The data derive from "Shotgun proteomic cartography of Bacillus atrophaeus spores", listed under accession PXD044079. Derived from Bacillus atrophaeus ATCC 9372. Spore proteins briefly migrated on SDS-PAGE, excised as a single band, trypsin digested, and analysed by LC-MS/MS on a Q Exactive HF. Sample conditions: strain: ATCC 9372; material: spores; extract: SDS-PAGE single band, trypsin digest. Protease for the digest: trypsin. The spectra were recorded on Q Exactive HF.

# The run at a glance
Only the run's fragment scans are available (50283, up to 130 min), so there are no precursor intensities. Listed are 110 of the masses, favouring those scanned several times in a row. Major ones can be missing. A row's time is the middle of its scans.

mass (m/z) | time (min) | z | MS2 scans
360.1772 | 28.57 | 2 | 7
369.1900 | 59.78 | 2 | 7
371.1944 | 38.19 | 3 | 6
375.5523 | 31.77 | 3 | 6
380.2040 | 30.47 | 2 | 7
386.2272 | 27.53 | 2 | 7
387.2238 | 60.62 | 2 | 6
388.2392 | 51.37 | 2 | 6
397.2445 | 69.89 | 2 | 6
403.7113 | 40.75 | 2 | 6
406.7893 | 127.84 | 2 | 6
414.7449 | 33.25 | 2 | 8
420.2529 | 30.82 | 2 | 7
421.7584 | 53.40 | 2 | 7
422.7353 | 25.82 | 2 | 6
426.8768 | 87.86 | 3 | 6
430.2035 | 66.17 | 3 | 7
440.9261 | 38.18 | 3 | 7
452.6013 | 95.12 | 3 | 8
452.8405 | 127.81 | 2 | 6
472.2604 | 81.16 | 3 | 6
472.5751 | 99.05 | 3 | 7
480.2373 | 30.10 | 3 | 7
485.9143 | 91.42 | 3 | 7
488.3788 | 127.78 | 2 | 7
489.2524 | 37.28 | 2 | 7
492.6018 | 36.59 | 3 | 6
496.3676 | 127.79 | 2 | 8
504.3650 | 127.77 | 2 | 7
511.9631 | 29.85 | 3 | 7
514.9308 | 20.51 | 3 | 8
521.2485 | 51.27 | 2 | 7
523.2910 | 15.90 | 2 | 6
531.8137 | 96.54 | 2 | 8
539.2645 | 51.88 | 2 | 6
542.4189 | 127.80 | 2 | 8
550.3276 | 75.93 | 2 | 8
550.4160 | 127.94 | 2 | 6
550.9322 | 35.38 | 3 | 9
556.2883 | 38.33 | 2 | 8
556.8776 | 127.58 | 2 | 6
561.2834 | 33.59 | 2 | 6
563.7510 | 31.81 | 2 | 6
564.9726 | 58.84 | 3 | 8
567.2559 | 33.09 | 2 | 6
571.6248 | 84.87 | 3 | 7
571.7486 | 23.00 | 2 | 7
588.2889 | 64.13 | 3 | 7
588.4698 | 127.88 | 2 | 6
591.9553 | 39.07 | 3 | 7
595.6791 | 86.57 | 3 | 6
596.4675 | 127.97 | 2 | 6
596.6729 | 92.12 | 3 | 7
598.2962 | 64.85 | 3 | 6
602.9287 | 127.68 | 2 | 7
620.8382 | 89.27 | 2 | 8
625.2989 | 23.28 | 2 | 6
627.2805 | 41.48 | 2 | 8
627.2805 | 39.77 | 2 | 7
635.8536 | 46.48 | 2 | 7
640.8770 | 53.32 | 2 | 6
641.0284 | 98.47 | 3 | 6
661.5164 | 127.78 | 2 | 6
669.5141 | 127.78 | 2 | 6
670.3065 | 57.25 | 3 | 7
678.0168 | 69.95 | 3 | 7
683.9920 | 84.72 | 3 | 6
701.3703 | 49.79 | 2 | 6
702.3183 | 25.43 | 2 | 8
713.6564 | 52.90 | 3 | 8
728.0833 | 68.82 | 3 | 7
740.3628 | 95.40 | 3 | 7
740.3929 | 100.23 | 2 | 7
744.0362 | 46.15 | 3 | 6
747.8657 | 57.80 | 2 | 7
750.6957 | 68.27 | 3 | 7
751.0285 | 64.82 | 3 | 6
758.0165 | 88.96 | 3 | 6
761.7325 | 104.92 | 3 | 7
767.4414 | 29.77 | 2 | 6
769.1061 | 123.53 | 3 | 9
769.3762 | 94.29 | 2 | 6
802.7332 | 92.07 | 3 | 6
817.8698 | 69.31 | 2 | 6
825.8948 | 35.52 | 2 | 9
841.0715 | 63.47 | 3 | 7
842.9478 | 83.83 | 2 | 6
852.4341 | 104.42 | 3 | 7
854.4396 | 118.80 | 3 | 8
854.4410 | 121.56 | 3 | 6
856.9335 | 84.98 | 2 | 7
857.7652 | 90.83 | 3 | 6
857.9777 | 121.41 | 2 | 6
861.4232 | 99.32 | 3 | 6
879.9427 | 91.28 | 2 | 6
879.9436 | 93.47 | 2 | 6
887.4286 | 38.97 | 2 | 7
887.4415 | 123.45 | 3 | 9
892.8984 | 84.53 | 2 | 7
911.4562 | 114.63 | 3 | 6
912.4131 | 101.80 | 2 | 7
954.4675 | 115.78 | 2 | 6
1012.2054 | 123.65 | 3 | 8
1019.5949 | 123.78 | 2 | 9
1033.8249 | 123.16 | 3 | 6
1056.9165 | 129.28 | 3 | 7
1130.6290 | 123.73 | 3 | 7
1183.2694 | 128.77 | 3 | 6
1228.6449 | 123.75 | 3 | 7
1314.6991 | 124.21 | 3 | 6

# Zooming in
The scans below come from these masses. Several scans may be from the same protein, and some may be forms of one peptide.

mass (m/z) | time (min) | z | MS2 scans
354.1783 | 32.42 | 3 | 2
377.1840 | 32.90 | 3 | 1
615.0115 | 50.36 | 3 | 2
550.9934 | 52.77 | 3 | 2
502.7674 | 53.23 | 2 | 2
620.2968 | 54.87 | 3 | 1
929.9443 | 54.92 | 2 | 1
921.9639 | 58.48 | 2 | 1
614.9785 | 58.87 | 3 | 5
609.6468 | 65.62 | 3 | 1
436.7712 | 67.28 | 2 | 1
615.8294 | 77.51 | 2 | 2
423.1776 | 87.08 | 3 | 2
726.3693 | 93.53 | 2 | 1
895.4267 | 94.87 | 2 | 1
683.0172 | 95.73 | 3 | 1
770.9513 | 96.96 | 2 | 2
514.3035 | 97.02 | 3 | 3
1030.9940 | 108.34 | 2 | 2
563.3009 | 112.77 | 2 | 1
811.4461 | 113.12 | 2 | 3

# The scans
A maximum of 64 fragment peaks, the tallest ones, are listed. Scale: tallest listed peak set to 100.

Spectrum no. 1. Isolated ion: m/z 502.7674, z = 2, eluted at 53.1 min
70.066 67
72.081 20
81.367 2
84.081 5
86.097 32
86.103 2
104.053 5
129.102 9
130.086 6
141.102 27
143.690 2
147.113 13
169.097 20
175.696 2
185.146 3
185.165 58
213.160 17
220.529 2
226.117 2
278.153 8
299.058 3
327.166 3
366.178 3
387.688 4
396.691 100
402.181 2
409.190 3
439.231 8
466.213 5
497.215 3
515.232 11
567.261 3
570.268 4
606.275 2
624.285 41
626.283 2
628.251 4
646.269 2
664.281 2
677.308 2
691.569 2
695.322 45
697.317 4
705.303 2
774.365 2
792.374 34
Peptide: LVPAGTGMMK - 99%
From: DNA-directed RNA polymerase subunit beta' (rpoC, A0ABM5M3F4)
Fragment annotation: 70.066 Imm-P, 72.081 Imm-V, 84.081 Imm-K-NH3, 86.097 Imm-L/I, 104.053 Imm-M, 129.102 y1-H2O, 130.086 y1-NH3, 141.102 internal PA-CO, 147.113 y1, 169.097 internal PA, 185.165 a2, 213.160 b2, 226.117 internal PAG, 278.153 y2, 327.166 internal PAGT, 387.688 y8-H2O²⁺, 396.691 y8²⁺, 409.190 y3, 466.213 y4, 515.232 internal PAGTGM, 567.261 y5, 606.275 y6-H2O, 624.285 y6, 677.308 y7-H2O, 695.322 y7, 774.365 y8-H2O, 792.374 y8

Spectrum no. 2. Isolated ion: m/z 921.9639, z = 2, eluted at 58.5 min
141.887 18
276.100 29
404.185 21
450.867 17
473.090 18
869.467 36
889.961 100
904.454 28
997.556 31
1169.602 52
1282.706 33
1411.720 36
Peptide: M[Oxidation]QGVEIGDKHVEVMVR - 90%
From: DNA-directed RNA polymerase subunit beta' (rpoC, A0ABM5M3F4)
Fragment annotation: 276.100 b2, 869.467 y7, 889.961 p-CH4SO²⁺, 997.556 y8, 1169.602 y10, 1282.706 y11, 1411.720 y12

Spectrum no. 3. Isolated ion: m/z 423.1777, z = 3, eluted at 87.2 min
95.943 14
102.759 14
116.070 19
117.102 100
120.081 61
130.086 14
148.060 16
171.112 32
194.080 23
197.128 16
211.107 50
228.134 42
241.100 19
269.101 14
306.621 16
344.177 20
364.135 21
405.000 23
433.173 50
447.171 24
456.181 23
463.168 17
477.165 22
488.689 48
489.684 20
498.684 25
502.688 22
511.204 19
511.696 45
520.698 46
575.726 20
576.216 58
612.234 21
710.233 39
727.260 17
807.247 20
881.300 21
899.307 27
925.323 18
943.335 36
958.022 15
Peptide: not identified

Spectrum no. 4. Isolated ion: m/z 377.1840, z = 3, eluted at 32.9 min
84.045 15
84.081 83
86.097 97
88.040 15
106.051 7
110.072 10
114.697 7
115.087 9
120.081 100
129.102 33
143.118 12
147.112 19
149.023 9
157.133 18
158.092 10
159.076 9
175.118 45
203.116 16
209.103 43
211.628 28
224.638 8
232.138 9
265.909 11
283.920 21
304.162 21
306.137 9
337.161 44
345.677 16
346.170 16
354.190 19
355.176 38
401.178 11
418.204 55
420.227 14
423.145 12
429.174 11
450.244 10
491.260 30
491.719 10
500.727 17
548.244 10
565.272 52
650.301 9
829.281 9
Peptide: AHQIDFNER - 99%
From: Transcriptional regulator of stress (BATR1942_10700, A0ABM5LYW6)
Fragment annotation: 84.045 Imm-E-H2O, 86.097 Imm-L/I, 88.040 Imm-D, 110.072 Imm-H, 120.081 Imm-F, 158.092 y1-NH3, 175.118 y1, 209.103 b2, 304.162 y2, 337.161 b3, 401.178 y3-NH3, 418.204 y3, 450.244 b4, 548.244 b5-NH3, 565.272 b5

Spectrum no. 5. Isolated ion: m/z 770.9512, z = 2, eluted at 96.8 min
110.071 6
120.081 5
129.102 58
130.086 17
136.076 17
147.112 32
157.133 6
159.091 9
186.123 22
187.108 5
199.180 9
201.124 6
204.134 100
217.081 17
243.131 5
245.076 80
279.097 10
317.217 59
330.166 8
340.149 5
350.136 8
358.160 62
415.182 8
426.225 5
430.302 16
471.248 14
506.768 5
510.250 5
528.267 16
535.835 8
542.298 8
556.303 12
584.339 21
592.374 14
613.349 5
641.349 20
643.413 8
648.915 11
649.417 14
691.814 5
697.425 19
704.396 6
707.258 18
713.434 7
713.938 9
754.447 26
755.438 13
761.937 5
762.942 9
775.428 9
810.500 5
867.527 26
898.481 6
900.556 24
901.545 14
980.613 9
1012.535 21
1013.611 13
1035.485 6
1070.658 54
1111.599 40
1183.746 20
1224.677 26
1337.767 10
Peptide: DELLGLKENVIIGK - 99%
From: DNA-directed RNA polymerase subunit beta' (rpoC, A0ABM5M3F4)
Fragment annotation: 129.102 y1-H2O, 130.086 y1-NH3, 147.112 y1, 186.123 y2-H2O, 187.108 y2-NH3, 204.134 y2, 217.081 a2, 243.131 internal EL, 245.076 b2, 317.217 y3, 330.166 a3, 340.149 b3-H2O, 358.160 b3, 430.302 y4, 471.248 b4, 506.768 b9²⁺, 510.250 b5-H2O, 528.267 b5, 535.835 y10²⁺, 556.303 b10²⁺, 592.374 y11²⁺, 641.349 b6, 643.413 y6, 648.915 y12²⁺, 649.417 y12²⁺ M+1, 713.434 y13²⁺, 713.938 y13²⁺ M+1, 754.447 y7-H2O, 755.438 y7-NH3, 761.937 p-H2O²⁺, 898.481 b8, 900.556 y8, 1012.535 b9, 1070.658 y10, 1111.599 b10, 1183.746 y11, 1224.677 b11, 1337.767 b12

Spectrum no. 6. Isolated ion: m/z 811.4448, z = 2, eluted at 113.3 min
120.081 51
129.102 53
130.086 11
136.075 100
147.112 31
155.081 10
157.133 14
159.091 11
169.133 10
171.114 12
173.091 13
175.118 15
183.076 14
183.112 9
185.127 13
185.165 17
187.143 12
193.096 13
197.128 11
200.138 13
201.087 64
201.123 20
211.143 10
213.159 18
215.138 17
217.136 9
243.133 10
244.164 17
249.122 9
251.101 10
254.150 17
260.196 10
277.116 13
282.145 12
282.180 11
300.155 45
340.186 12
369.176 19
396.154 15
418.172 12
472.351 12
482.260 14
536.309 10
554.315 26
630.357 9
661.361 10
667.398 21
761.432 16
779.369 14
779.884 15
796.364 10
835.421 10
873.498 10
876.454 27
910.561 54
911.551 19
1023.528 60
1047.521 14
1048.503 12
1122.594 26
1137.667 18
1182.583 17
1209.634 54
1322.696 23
Peptide: EAVLSVFDSSDIVIK - 90%
From: Coenzyme A biosynthesis bifunctional protein CoaBC (coaBC, A0ABN3Z8F5)
Fragment annotation: 120.081 Imm-F, 129.102 y1-H2O, 130.086 y1-NH3, 147.112 y1, 173.091 a2, 183.076 b2-H2O, 201.087 b2, 260.196 y2, 282.145 b3-H2O, 300.155 b3, 472.351 y4, 482.260 b5-H2O, 761.432 y7, 876.454 y8, 1023.528 y9, 1122.594 y10, 1209.634 y11, 1322.696 y12

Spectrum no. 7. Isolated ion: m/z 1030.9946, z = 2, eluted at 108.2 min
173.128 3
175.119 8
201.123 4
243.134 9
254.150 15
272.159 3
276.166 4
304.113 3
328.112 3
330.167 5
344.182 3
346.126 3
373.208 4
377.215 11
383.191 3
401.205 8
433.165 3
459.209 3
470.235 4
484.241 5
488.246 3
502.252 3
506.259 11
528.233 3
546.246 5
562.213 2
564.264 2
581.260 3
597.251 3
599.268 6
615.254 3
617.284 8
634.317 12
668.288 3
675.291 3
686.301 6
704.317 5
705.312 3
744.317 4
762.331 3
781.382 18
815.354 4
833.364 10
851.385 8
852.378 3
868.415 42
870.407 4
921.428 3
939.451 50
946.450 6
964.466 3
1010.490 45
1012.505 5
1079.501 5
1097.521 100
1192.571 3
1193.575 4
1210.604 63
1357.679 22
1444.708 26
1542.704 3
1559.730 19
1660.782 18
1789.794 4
Peptide: ASLETDSFLSAASFQETTR - 99%
From: DNA-directed RNA polymerase subunit beta' (rpoC, A0ABM5M3F4)
Fragment annotation: 173.128 internal SL-CO, 175.119 y1, 201.123 internal SL, 243.134 internal LE, 254.150 b3-H2O, 272.159 b3, 276.166 y2, 304.113 internal TDS, 328.112 internal ETD-H2O, 330.167 internal SLE, 344.182 internal LET, 346.126 internal ETD, 373.208 a4, 377.215 y3, 383.191 b4-H2O, 401.205 b4, 459.209 internal LETD, 484.241 b5-H2O, 488.246 y4-H2O, 502.252 b5, 506.259 y4, 599.268 b6-H2O, 617.284 b6, 634.317 y5, 686.301 b7-H2O, 704.317 b7, 781.382 y6, 833.364 b8-H2O, 851.385 b8, 868.415 y7, 921.428 y8-H2O, 939.451 y8, 946.450 b9-H2O, 964.466 b9, 1010.490 y9, 1079.501 y10-H2O, 1097.521 y10, 1193.575 b12, 1210.604 y11, 1357.679 y12, 1444.708 y13, 1542.704 y14-NH3, 1559.730 y14, 1660.782 y15

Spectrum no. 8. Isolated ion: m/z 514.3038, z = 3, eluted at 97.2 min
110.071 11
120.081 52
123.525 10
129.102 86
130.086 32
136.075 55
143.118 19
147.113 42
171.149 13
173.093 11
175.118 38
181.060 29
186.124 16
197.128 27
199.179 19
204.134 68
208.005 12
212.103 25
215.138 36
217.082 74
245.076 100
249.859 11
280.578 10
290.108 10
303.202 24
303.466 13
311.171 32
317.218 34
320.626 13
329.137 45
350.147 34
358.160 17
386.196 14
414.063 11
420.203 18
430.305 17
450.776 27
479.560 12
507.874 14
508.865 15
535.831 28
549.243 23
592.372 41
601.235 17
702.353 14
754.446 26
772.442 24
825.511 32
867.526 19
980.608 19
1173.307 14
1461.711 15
The same neutral mass as scan 5, in a different charge state and at about the same time. The peaks in common include that scan's b2, b3, y1, y2, y3, y4, y10²⁺ and y11²⁺.
Peptide: DELLGLKENVIIGK - 99%
From: DNA-directed RNA polymerase subunit beta' (rpoC, A0ABM5M3F4)
Fragment annotation: 129.102 y1-H2O, 130.086 y1-NH3, 147.113 y1, 186.124 y2-H2O, 204.134 y2, 217.082 a2, 245.076 b2, 317.218 y3, 358.160 b3, 430.305 y4, 450.776 y8²⁺, 535.831 y10²⁺, 592.372 y11²⁺, 754.446 y7-H2O

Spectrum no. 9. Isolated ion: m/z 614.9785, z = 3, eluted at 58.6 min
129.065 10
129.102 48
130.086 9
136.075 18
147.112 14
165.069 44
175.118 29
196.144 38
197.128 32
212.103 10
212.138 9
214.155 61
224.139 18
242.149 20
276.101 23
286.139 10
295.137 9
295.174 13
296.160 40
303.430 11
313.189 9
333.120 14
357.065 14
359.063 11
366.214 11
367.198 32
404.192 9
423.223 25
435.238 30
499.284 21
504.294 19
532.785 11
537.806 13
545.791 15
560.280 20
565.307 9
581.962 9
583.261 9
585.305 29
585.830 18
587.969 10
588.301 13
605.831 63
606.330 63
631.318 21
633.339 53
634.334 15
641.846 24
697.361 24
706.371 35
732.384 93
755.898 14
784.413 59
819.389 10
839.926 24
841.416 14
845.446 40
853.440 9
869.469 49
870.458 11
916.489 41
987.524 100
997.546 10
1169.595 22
Same neutral mass as scan 2, in a different charge state and at about the same time. Shared peaks include that scan's b2, y7, y8 and y10.
Peptide: M[Oxidation]QGVEIGDKHVEVMVR - 99%
From: DNA-directed RNA polymerase subunit beta' (rpoC, A0ABM5M3F4)
Fragment annotation: 175.118 y1, 212.103 b2-CH4SO, 276.101 b2, 286.139 internal GVE, 333.120 b3, 435.238 y7²⁺, 499.284 y8²⁺, 504.294 y4, 585.305 y10²⁺, 633.339 y5, 641.846 y11²⁺, 697.361 y12-H2O²⁺, 706.371 y12²⁺, 755.898 y13²⁺, 784.413 y14²⁺, 839.926 y15-NH3²⁺, 869.469 y7, 997.546 y8, 1169.595 y10

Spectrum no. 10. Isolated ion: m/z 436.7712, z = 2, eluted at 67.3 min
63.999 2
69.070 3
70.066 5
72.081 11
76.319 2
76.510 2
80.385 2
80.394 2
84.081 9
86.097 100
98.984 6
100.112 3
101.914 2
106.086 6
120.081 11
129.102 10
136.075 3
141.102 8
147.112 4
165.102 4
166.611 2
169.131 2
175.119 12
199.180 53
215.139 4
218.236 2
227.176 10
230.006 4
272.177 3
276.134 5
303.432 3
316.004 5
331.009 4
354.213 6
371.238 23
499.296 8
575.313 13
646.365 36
Peptide: IIFQPVR - 95%
From: Uncharacterized protein (BATR1942_07765, A0ABM5LXS4)
Fragment annotation: 70.066 Imm-P, 72.081 Imm-V, 86.097 Imm-L/I, 120.081 Imm-F, 175.119 y1, 199.180 a2, 227.176 b2, 276.134 internal FQ, 354.213 y3-NH3, 371.238 y3, 499.296 y4, 646.365 y5

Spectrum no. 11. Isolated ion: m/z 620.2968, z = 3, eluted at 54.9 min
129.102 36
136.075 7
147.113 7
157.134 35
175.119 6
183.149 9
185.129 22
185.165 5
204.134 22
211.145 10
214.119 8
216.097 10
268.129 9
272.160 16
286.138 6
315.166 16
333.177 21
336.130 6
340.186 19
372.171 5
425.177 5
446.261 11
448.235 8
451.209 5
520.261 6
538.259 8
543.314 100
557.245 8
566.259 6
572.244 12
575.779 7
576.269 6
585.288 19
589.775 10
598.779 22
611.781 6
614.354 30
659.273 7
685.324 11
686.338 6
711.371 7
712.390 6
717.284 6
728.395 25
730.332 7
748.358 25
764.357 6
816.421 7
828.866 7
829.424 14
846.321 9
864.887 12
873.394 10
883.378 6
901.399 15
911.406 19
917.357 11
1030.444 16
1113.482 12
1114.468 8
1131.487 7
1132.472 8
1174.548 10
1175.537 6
Peptide: LAESHFSEETNAPLEGK - 99%
From: Coenzyme A biosynthesis bifunctional protein CoaBC (coaBC, A0ABN3Z8F5)
Fragment annotation: 129.102 y1-H2O, 147.113 y1, 157.134 a2, 183.149 internal PL-CO, 185.129 b2, 204.134 y2, 211.145 internal PL, 216.097 internal TN, 272.160 y5²⁺, 315.166 y3-H2O, 333.177 y3, 340.186 internal PLE, 425.177 internal AESH, 446.261 y4, 451.209 b8²⁺, 520.261 b5-H2O, 538.259 b5, 543.314 y5, 557.245 b10-H2O²⁺, 566.259 b10²⁺, 614.354 y6, 685.324 b6, 711.371 y7-NH3, 728.395 y7, 764.357 y14-H2O²⁺, 828.866 y15-H2O²⁺, 864.887 y16-NH3²⁺, 873.394 y16²⁺, 883.378 b8-H2O, 901.399 b8, 1030.444 b9, 1113.482 b10-H2O, 1131.487 b10, 1174.548 y11

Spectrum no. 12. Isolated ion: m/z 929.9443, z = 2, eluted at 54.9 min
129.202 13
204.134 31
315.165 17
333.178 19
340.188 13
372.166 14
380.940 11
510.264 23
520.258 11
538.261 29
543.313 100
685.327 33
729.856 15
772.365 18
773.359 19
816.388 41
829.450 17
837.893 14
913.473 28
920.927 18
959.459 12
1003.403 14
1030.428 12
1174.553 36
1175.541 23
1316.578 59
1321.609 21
Same neutral mass as scan 11, in a different charge state and at about the same time. Recurring here: scan 11's b5, b6, b9, y2, y3, y5 and y11.
Peptide: LAESHFSEETNAPLEGK - 99%
From: Coenzyme A biosynthesis bifunctional protein CoaBC (coaBC, A0ABN3Z8F5)
Fragment annotation: 204.134 y2, 315.165 y3-H2O, 333.178 y3, 340.188 internal PLE, 372.166 internal SHF, 510.264 a5, 520.258 b5-H2O, 538.261 b5, 543.313 y5, 685.327 b6, 729.856 y13²⁺, 772.365 b7, 773.359 y14²⁺, 829.450 y8, 837.893 y15²⁺, 920.927 p-H2O²⁺, 1030.428 b9, 1174.553 y11, 1316.578 b12, 1321.609 y12

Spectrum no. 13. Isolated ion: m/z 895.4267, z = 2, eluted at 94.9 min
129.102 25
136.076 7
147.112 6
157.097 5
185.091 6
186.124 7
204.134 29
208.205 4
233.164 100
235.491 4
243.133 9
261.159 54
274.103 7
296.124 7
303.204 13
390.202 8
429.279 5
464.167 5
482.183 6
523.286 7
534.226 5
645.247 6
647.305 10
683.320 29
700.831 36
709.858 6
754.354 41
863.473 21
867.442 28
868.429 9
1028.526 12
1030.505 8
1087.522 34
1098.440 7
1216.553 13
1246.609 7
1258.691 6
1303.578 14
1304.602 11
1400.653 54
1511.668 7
Peptide: FIEPSEGYLAC[Carbamidomethyl]GYVGK - 99%
From: Coenzyme A biosynthesis bifunctional protein CoaBC (coaBC, A0ABN3Z8F5)
Fragment annotation: 129.102 y1-H2O, 136.076 Imm-Y, 147.112 y1, 157.097 internal VG, 185.091 internal PS, 186.124 y2-H2O, 204.134 y2, 233.164 a2, 243.133 internal IE, 261.159 b2, 274.103 internal SEG, 303.204 y3, 390.202 b3, 523.286 y5, 647.305 internal PSEGYL, 683.320 y6, 700.831 y13²⁺, 754.354 y7, 867.442 y8, 1030.505 y9, 1087.522 y10, 1216.553 y11, 1400.653 y13, 1511.668 y14-H2O

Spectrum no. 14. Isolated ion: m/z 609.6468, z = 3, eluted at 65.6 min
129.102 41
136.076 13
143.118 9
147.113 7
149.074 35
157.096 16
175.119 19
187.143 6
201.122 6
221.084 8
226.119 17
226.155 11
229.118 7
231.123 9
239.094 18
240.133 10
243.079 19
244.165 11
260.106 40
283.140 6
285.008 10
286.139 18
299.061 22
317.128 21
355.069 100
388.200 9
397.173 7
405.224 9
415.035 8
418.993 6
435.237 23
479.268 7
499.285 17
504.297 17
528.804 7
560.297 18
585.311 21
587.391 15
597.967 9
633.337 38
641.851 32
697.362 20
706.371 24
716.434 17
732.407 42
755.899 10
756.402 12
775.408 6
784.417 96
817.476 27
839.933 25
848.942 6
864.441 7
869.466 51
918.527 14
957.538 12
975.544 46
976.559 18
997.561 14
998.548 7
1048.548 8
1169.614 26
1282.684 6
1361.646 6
Relative to scan 2, the neutral mass is about 15.99 Da lighter. Shared peaks include scan 2's y7, y8, y10 and y11. Shifted by that mass: that scan's b2 to 260.106.
Peptide: MQGVEIGDKHVEVMVR - 99%
From: DNA-directed RNA polymerase subunit beta' (rpoC, A0ABM5M3F4)
Fragment annotation: 129.102 internal GV-CO, 157.096 internal GV, 175.119 y1, 201.122 internal VE-CO, 229.118 internal VE, 243.079 b2-NH3, 260.106 b2, 286.139 internal GVE, 317.128 b3, 388.200 y3-NH3, 405.224 y3, 435.237 y7²⁺, 499.285 y8²⁺, 504.297 y4, 585.311 y10²⁺, 633.337 y5, 641.851 y11²⁺, 697.362 y12-H2O²⁺, 706.371 y12²⁺, 732.407 y6, 755.899 y13²⁺, 756.402 y13²⁺ M+1, 775.408 y14-H2O²⁺, 784.417 y14²⁺, 839.933 y15-NH3²⁺, 869.466 y7, 997.561 y8, 1169.614 y10, 1282.684 y11
Apparently also in the isolation window: GSVGTTESLVIR/2 at m/z 609.84, with 587.391 y5, 716.434 y6, 817.476 y7, 918.527 y8, 975.544 y9

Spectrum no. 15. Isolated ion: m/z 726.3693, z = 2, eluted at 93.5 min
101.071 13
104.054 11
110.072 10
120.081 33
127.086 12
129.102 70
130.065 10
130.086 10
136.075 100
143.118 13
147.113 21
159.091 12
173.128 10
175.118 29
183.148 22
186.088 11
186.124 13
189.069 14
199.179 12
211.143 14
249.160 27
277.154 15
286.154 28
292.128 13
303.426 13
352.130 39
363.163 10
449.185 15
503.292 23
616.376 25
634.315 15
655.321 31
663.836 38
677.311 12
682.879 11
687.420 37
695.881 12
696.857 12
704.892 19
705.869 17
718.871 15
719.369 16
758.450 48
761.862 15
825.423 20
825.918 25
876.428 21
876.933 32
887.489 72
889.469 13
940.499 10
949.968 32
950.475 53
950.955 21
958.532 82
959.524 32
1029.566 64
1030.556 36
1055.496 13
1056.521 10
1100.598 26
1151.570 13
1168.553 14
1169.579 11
Peptide: MGYAAAEAAISLGAR - 99%
From: Coenzyme A biosynthesis bifunctional protein CoaBC (coaBC, A0ABN3Z8F5)
Fragment annotation: 104.054 Imm-M, 136.075 Imm-Y, 175.118 y1, 189.069 b2, 286.154 y3-NH3, 292.128 internal GYA, 352.130 b3, 363.163 internal GYAA, 503.292 y5, 616.376 y6, 687.420 y7, 758.450 y8, 887.489 y9, 958.532 y10, 1029.566 y11, 1100.598 y12

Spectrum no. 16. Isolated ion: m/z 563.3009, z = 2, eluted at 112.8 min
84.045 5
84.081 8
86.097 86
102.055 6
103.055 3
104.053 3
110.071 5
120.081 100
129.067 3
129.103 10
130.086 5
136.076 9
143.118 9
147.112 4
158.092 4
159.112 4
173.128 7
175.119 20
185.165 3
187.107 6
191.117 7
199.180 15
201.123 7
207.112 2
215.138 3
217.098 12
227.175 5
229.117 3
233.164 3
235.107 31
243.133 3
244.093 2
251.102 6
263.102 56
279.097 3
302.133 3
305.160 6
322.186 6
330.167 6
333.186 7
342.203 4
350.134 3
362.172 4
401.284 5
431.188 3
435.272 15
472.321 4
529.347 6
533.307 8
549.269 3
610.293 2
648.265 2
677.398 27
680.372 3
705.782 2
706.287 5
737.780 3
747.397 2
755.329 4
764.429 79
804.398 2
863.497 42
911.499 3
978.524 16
Peptide: FDVSLEIFR - 99%
From: Coenzyme A biosynthesis bifunctional protein CoaBC (coaBC, A0ABN3Z8F5)
Fragment annotation: 84.045 Imm-E-H2O, 86.097 Imm-L/I, 102.055 Imm-E, 120.081 Imm-F, 158.092 y1-NH3, 159.112 internal VS-CO, 173.128 internal SL-CO, 175.119 y1, 187.107 internal VS, 201.123 internal SL, 215.138 internal LE-CO, 235.107 a2, 243.133 internal LE, 263.102 b2, 302.133 internal DVS, 305.160 y2-NH3, 322.186 y2, 330.167 internal SLE, 362.172 b3, 431.188 b4-H2O, 435.272 y3, 677.398 y5, 747.397 y6-NH3, 764.429 y6, 863.497 y7, 978.524 y8

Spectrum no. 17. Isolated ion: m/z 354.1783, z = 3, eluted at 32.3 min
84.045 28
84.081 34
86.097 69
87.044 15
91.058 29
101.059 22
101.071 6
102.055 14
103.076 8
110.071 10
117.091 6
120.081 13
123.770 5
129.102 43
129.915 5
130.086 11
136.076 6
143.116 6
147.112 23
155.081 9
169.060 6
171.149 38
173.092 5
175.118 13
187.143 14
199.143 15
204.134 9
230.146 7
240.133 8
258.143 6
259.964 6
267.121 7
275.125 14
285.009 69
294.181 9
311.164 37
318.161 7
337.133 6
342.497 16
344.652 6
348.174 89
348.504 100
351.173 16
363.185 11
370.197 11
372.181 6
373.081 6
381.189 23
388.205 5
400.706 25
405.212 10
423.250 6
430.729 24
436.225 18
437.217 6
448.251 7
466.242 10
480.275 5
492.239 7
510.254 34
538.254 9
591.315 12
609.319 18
Peptide: unassigned

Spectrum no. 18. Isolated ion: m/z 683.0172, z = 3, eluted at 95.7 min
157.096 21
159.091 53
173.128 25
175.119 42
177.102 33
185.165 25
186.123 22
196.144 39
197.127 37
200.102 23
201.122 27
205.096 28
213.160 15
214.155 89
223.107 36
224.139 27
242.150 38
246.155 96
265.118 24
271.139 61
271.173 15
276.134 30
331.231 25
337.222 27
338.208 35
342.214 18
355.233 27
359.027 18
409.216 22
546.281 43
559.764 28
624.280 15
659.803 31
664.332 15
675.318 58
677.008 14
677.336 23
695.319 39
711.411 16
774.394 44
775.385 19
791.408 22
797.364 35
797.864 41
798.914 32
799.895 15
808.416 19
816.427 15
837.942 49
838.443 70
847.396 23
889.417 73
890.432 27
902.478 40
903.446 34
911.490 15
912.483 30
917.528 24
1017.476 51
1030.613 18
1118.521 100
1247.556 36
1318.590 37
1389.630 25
Peptide: QILVGFAAETQDVEHYAR - 90%
From: Coenzyme A biosynthesis bifunctional protein CoaBC (coaBC, A0ABN3Z8F5)
Fragment annotation: 157.096 internal VG, 175.119 y1, 177.102 internal GF-CO, 185.165 internal LV-CO, 205.096 internal GF, 213.160 internal LV, 214.155 a2, 224.139 b2-H2O, 242.150 b2, 246.155 y2, 276.134 internal GFA, 337.222 b3-H2O, 338.208 b3-NH3, 355.233 b3, 409.216 y3, 546.281 y4, 559.764 y9²⁺, 624.280 y10²⁺, 659.803 y11²⁺, 675.318 y5, 677.008 p-H2O³⁺, 677.336 p-NH3³⁺, 695.319 y12²⁺, 711.411 b7-H2O, 774.394 y6, 797.364 y14²⁺, 797.864 y14²⁺ M+1, 889.417 y7, 903.446 y16²⁺, 911.490 b9-H2O, 912.483 b9-NH3, 1017.476 y8, 1118.521 y9, 1247.556 y10, 1318.590 y11, 1389.630 y12

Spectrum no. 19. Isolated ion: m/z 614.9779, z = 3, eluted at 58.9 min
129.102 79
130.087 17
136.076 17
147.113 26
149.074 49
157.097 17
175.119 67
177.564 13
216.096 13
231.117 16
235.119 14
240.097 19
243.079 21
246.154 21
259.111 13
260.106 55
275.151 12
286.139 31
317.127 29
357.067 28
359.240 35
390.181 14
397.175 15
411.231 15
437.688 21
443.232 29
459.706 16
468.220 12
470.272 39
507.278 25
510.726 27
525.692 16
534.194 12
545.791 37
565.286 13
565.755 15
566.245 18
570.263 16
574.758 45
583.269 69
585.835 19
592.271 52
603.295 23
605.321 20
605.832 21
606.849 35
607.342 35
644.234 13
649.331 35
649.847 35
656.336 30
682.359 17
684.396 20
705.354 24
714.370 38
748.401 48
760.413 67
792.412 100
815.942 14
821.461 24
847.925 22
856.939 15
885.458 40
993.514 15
Relative to scan 14, this peptide measures about 15.99 Da heavier. Shared peaks include that scan's b2, b3 and y1. Moved by the same mass, divided by the ion's charge: that scan's y5 to 649.331, y6 to 748.401, y7 to 885.458, y7²⁺ to 443.232, y8²⁺ to 507.278.
Peptide: MQGVEIGDKHVEVM[Oxidation]VR - 99%
From: DNA-directed RNA polymerase subunit beta' (rpoC, A0ABM5M3F4)
Fragment annotation: 175.119 y1, 243.079 b2-NH3, 260.106 b2, 286.139 internal GVE, 317.127 b3, 411.231 y7-CH4SO²⁺, 443.232 y7²⁺, 507.278 y8²⁺, 649.331 y5, 649.847 y11²⁺, 705.354 y12-H2O²⁺, 714.370 y12²⁺, 748.401 y6, 760.413 y14-CH4SO²⁺, 792.412 y14²⁺, 821.461 y7-CH4SO, 847.925 y15-NH3²⁺, 885.458 y7

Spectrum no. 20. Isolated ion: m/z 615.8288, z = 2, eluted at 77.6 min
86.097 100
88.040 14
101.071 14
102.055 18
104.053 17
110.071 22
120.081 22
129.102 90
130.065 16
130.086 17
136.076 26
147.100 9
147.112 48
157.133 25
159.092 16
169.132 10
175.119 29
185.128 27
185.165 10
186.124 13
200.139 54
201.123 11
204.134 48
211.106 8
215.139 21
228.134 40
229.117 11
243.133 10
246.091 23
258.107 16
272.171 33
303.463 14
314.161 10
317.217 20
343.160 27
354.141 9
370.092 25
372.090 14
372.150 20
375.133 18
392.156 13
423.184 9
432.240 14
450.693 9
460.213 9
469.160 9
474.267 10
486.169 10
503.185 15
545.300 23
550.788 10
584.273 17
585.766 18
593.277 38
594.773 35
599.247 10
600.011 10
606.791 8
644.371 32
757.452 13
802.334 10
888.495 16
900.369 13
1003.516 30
Peptide: NLDMIVANNVK - 99%
From: Coenzyme A biosynthesis bifunctional protein CoaBC (coaBC, A0ABN3Z8F5)
Fragment annotation: 86.097 Imm-L/I, 88.040 Imm-D, 104.053 Imm-M, 129.102 y1-H2O, 130.086 y1-NH3, 147.112 y1, 200.139 a2, 211.106 b2-NH3, 228.134 b2, 343.160 b3, 474.267 y4, 545.300 y5, 644.371 y6, 757.452 y7, 888.495 y8, 1003.516 y9

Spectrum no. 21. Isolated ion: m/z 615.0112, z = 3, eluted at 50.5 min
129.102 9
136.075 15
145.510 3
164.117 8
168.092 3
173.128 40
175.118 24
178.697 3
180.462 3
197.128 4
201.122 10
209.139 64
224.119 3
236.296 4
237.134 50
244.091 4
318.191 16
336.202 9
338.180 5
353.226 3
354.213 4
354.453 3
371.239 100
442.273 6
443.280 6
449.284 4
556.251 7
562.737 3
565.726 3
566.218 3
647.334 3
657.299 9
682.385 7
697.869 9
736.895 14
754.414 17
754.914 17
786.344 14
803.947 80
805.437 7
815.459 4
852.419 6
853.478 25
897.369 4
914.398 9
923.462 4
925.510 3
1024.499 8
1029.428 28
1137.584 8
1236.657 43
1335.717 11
Peptide: HVVITAGPTREPVDPVR - 90%
From: Coenzyme A biosynthesis bifunctional protein CoaBC (coaBC, A0ABN3Z8F5)
Fragment annotation: 175.118 y1, 197.128 internal PV, 209.139 a2, 237.134 b2, 318.191 b3-H2O, 336.202 b3, 353.226 y3-H2O, 354.213 y3-NH3, 371.239 y3, 449.284 b4, 682.385 y6, 697.869 y13²⁺, 736.895 b14²⁺, 754.414 y14²⁺, 754.914 y14²⁺ M+1, 803.947 y15²⁺, 853.478 y16²⁺

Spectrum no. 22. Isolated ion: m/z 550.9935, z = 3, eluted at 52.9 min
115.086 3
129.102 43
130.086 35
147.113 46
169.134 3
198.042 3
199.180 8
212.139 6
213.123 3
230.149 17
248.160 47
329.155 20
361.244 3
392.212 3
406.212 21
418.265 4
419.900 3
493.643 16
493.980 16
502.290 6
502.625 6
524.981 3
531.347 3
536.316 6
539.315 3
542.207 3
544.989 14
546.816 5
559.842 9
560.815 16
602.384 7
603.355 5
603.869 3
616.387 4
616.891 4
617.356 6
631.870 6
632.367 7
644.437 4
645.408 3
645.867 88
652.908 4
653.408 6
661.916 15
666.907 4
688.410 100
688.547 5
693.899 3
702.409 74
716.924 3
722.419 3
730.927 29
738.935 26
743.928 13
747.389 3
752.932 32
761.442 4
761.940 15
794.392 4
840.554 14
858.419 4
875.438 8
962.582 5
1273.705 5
Peptide: GDRPATGRPVLLGITK - 99%
From: DNA-directed RNA polymerase subunit beta' (rpoC, A0ABM5M3F4)
Fragment annotation: 129.102 y1-H2O, 130.086 y1-NH3, 147.113 y1, 230.149 y2-H2O, 248.160 y2, 329.155 b3, 361.244 y3, 406.212 b8²⁺, 418.265 y4, 493.643 y14³⁺, 493.980 y14³⁺ M+1, 531.347 y5, 544.989 p-H2O³⁺, 560.815 b11²⁺, 617.356 b12²⁺, 644.437 y6, 645.867 b13²⁺, 652.908 y13-H2O²⁺, 653.408 y13-H2O²⁺ M+1, 661.916 y13²⁺, 693.899 b14-NH3²⁺, 702.409 b14²⁺, 743.928 b15-H2O²⁺, 752.932 b15²⁺, 794.392 b8-NH3, 840.554 y8, 1273.705 b13-NH3

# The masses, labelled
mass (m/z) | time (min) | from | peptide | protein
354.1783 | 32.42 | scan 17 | no label | -
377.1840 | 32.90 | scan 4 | AHQIDFNER | Transcriptional regulator of stress (A0ABM5LYW6)
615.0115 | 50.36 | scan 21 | HVVITAGPTREPVDPVR | coaBC
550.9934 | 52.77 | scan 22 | GDRPATGRPVLLGITK | rpoC
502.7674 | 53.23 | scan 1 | LVPAGTGMMK | rpoC
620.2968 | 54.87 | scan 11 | LAESHFSEETNAPLEGK | coaBC
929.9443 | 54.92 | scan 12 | LAESHFSEETNAPLEGK | coaBC
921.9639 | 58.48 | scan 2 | M[Oxidation]QGVEIGDKHVEVMVR | rpoC
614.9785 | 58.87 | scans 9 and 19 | M[Oxidation]QGVEIGDKHVEVMVR | rpoC
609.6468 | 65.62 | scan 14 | MQGVEIGDKHVEVMVR | rpoC
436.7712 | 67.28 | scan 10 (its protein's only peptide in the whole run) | IIFQPVR | Uncharacterized protein (A0ABM5LXS4) (rests on one peptide)
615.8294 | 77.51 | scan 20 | NLDMIVANNVK | coaBC
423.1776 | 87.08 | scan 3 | no label | -
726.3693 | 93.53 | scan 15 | MGYAAAEAAISLGAR | coaBC
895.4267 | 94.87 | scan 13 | FIEPSEGYLAC[Carbamidomethyl]GYVGK | coaBC
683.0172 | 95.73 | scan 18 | QILVGFAAETQDVEHYAR | coaBC
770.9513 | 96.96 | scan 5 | DELLGLKENVIIGK | rpoC
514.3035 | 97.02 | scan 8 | DELLGLKENVIIGK | rpoC
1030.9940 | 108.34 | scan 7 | ASLETDSFLSAASFQETTR | rpoC
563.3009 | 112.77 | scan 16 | FDVSLEIFR | coaBC
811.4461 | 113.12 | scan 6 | EAVLSVFDSSDIVIK | coaBC

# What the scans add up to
- Scans 1, 2, 5, 7, 8, 9, 14, 19 and 22: 5 peptides of DNA-directed RNA polymerase subunit beta' (rpoC, A0ABM5M3F4). These scans cover residues 1057-1072, 1110-1144 and 1156-1179 of its 1199 residues.
- Scans 6, 11, 12, 13, 15, 16, 18, 20 and 21: 8 peptides of Coenzyme A biosynthesis bifunctional protein CoaBC (coaBC, A0ABN3Z8F5). These scans cover residues 147-162, 174-207, 217-231, 261-275, 320-337, 344-354 and 385-393 of its 406 residues.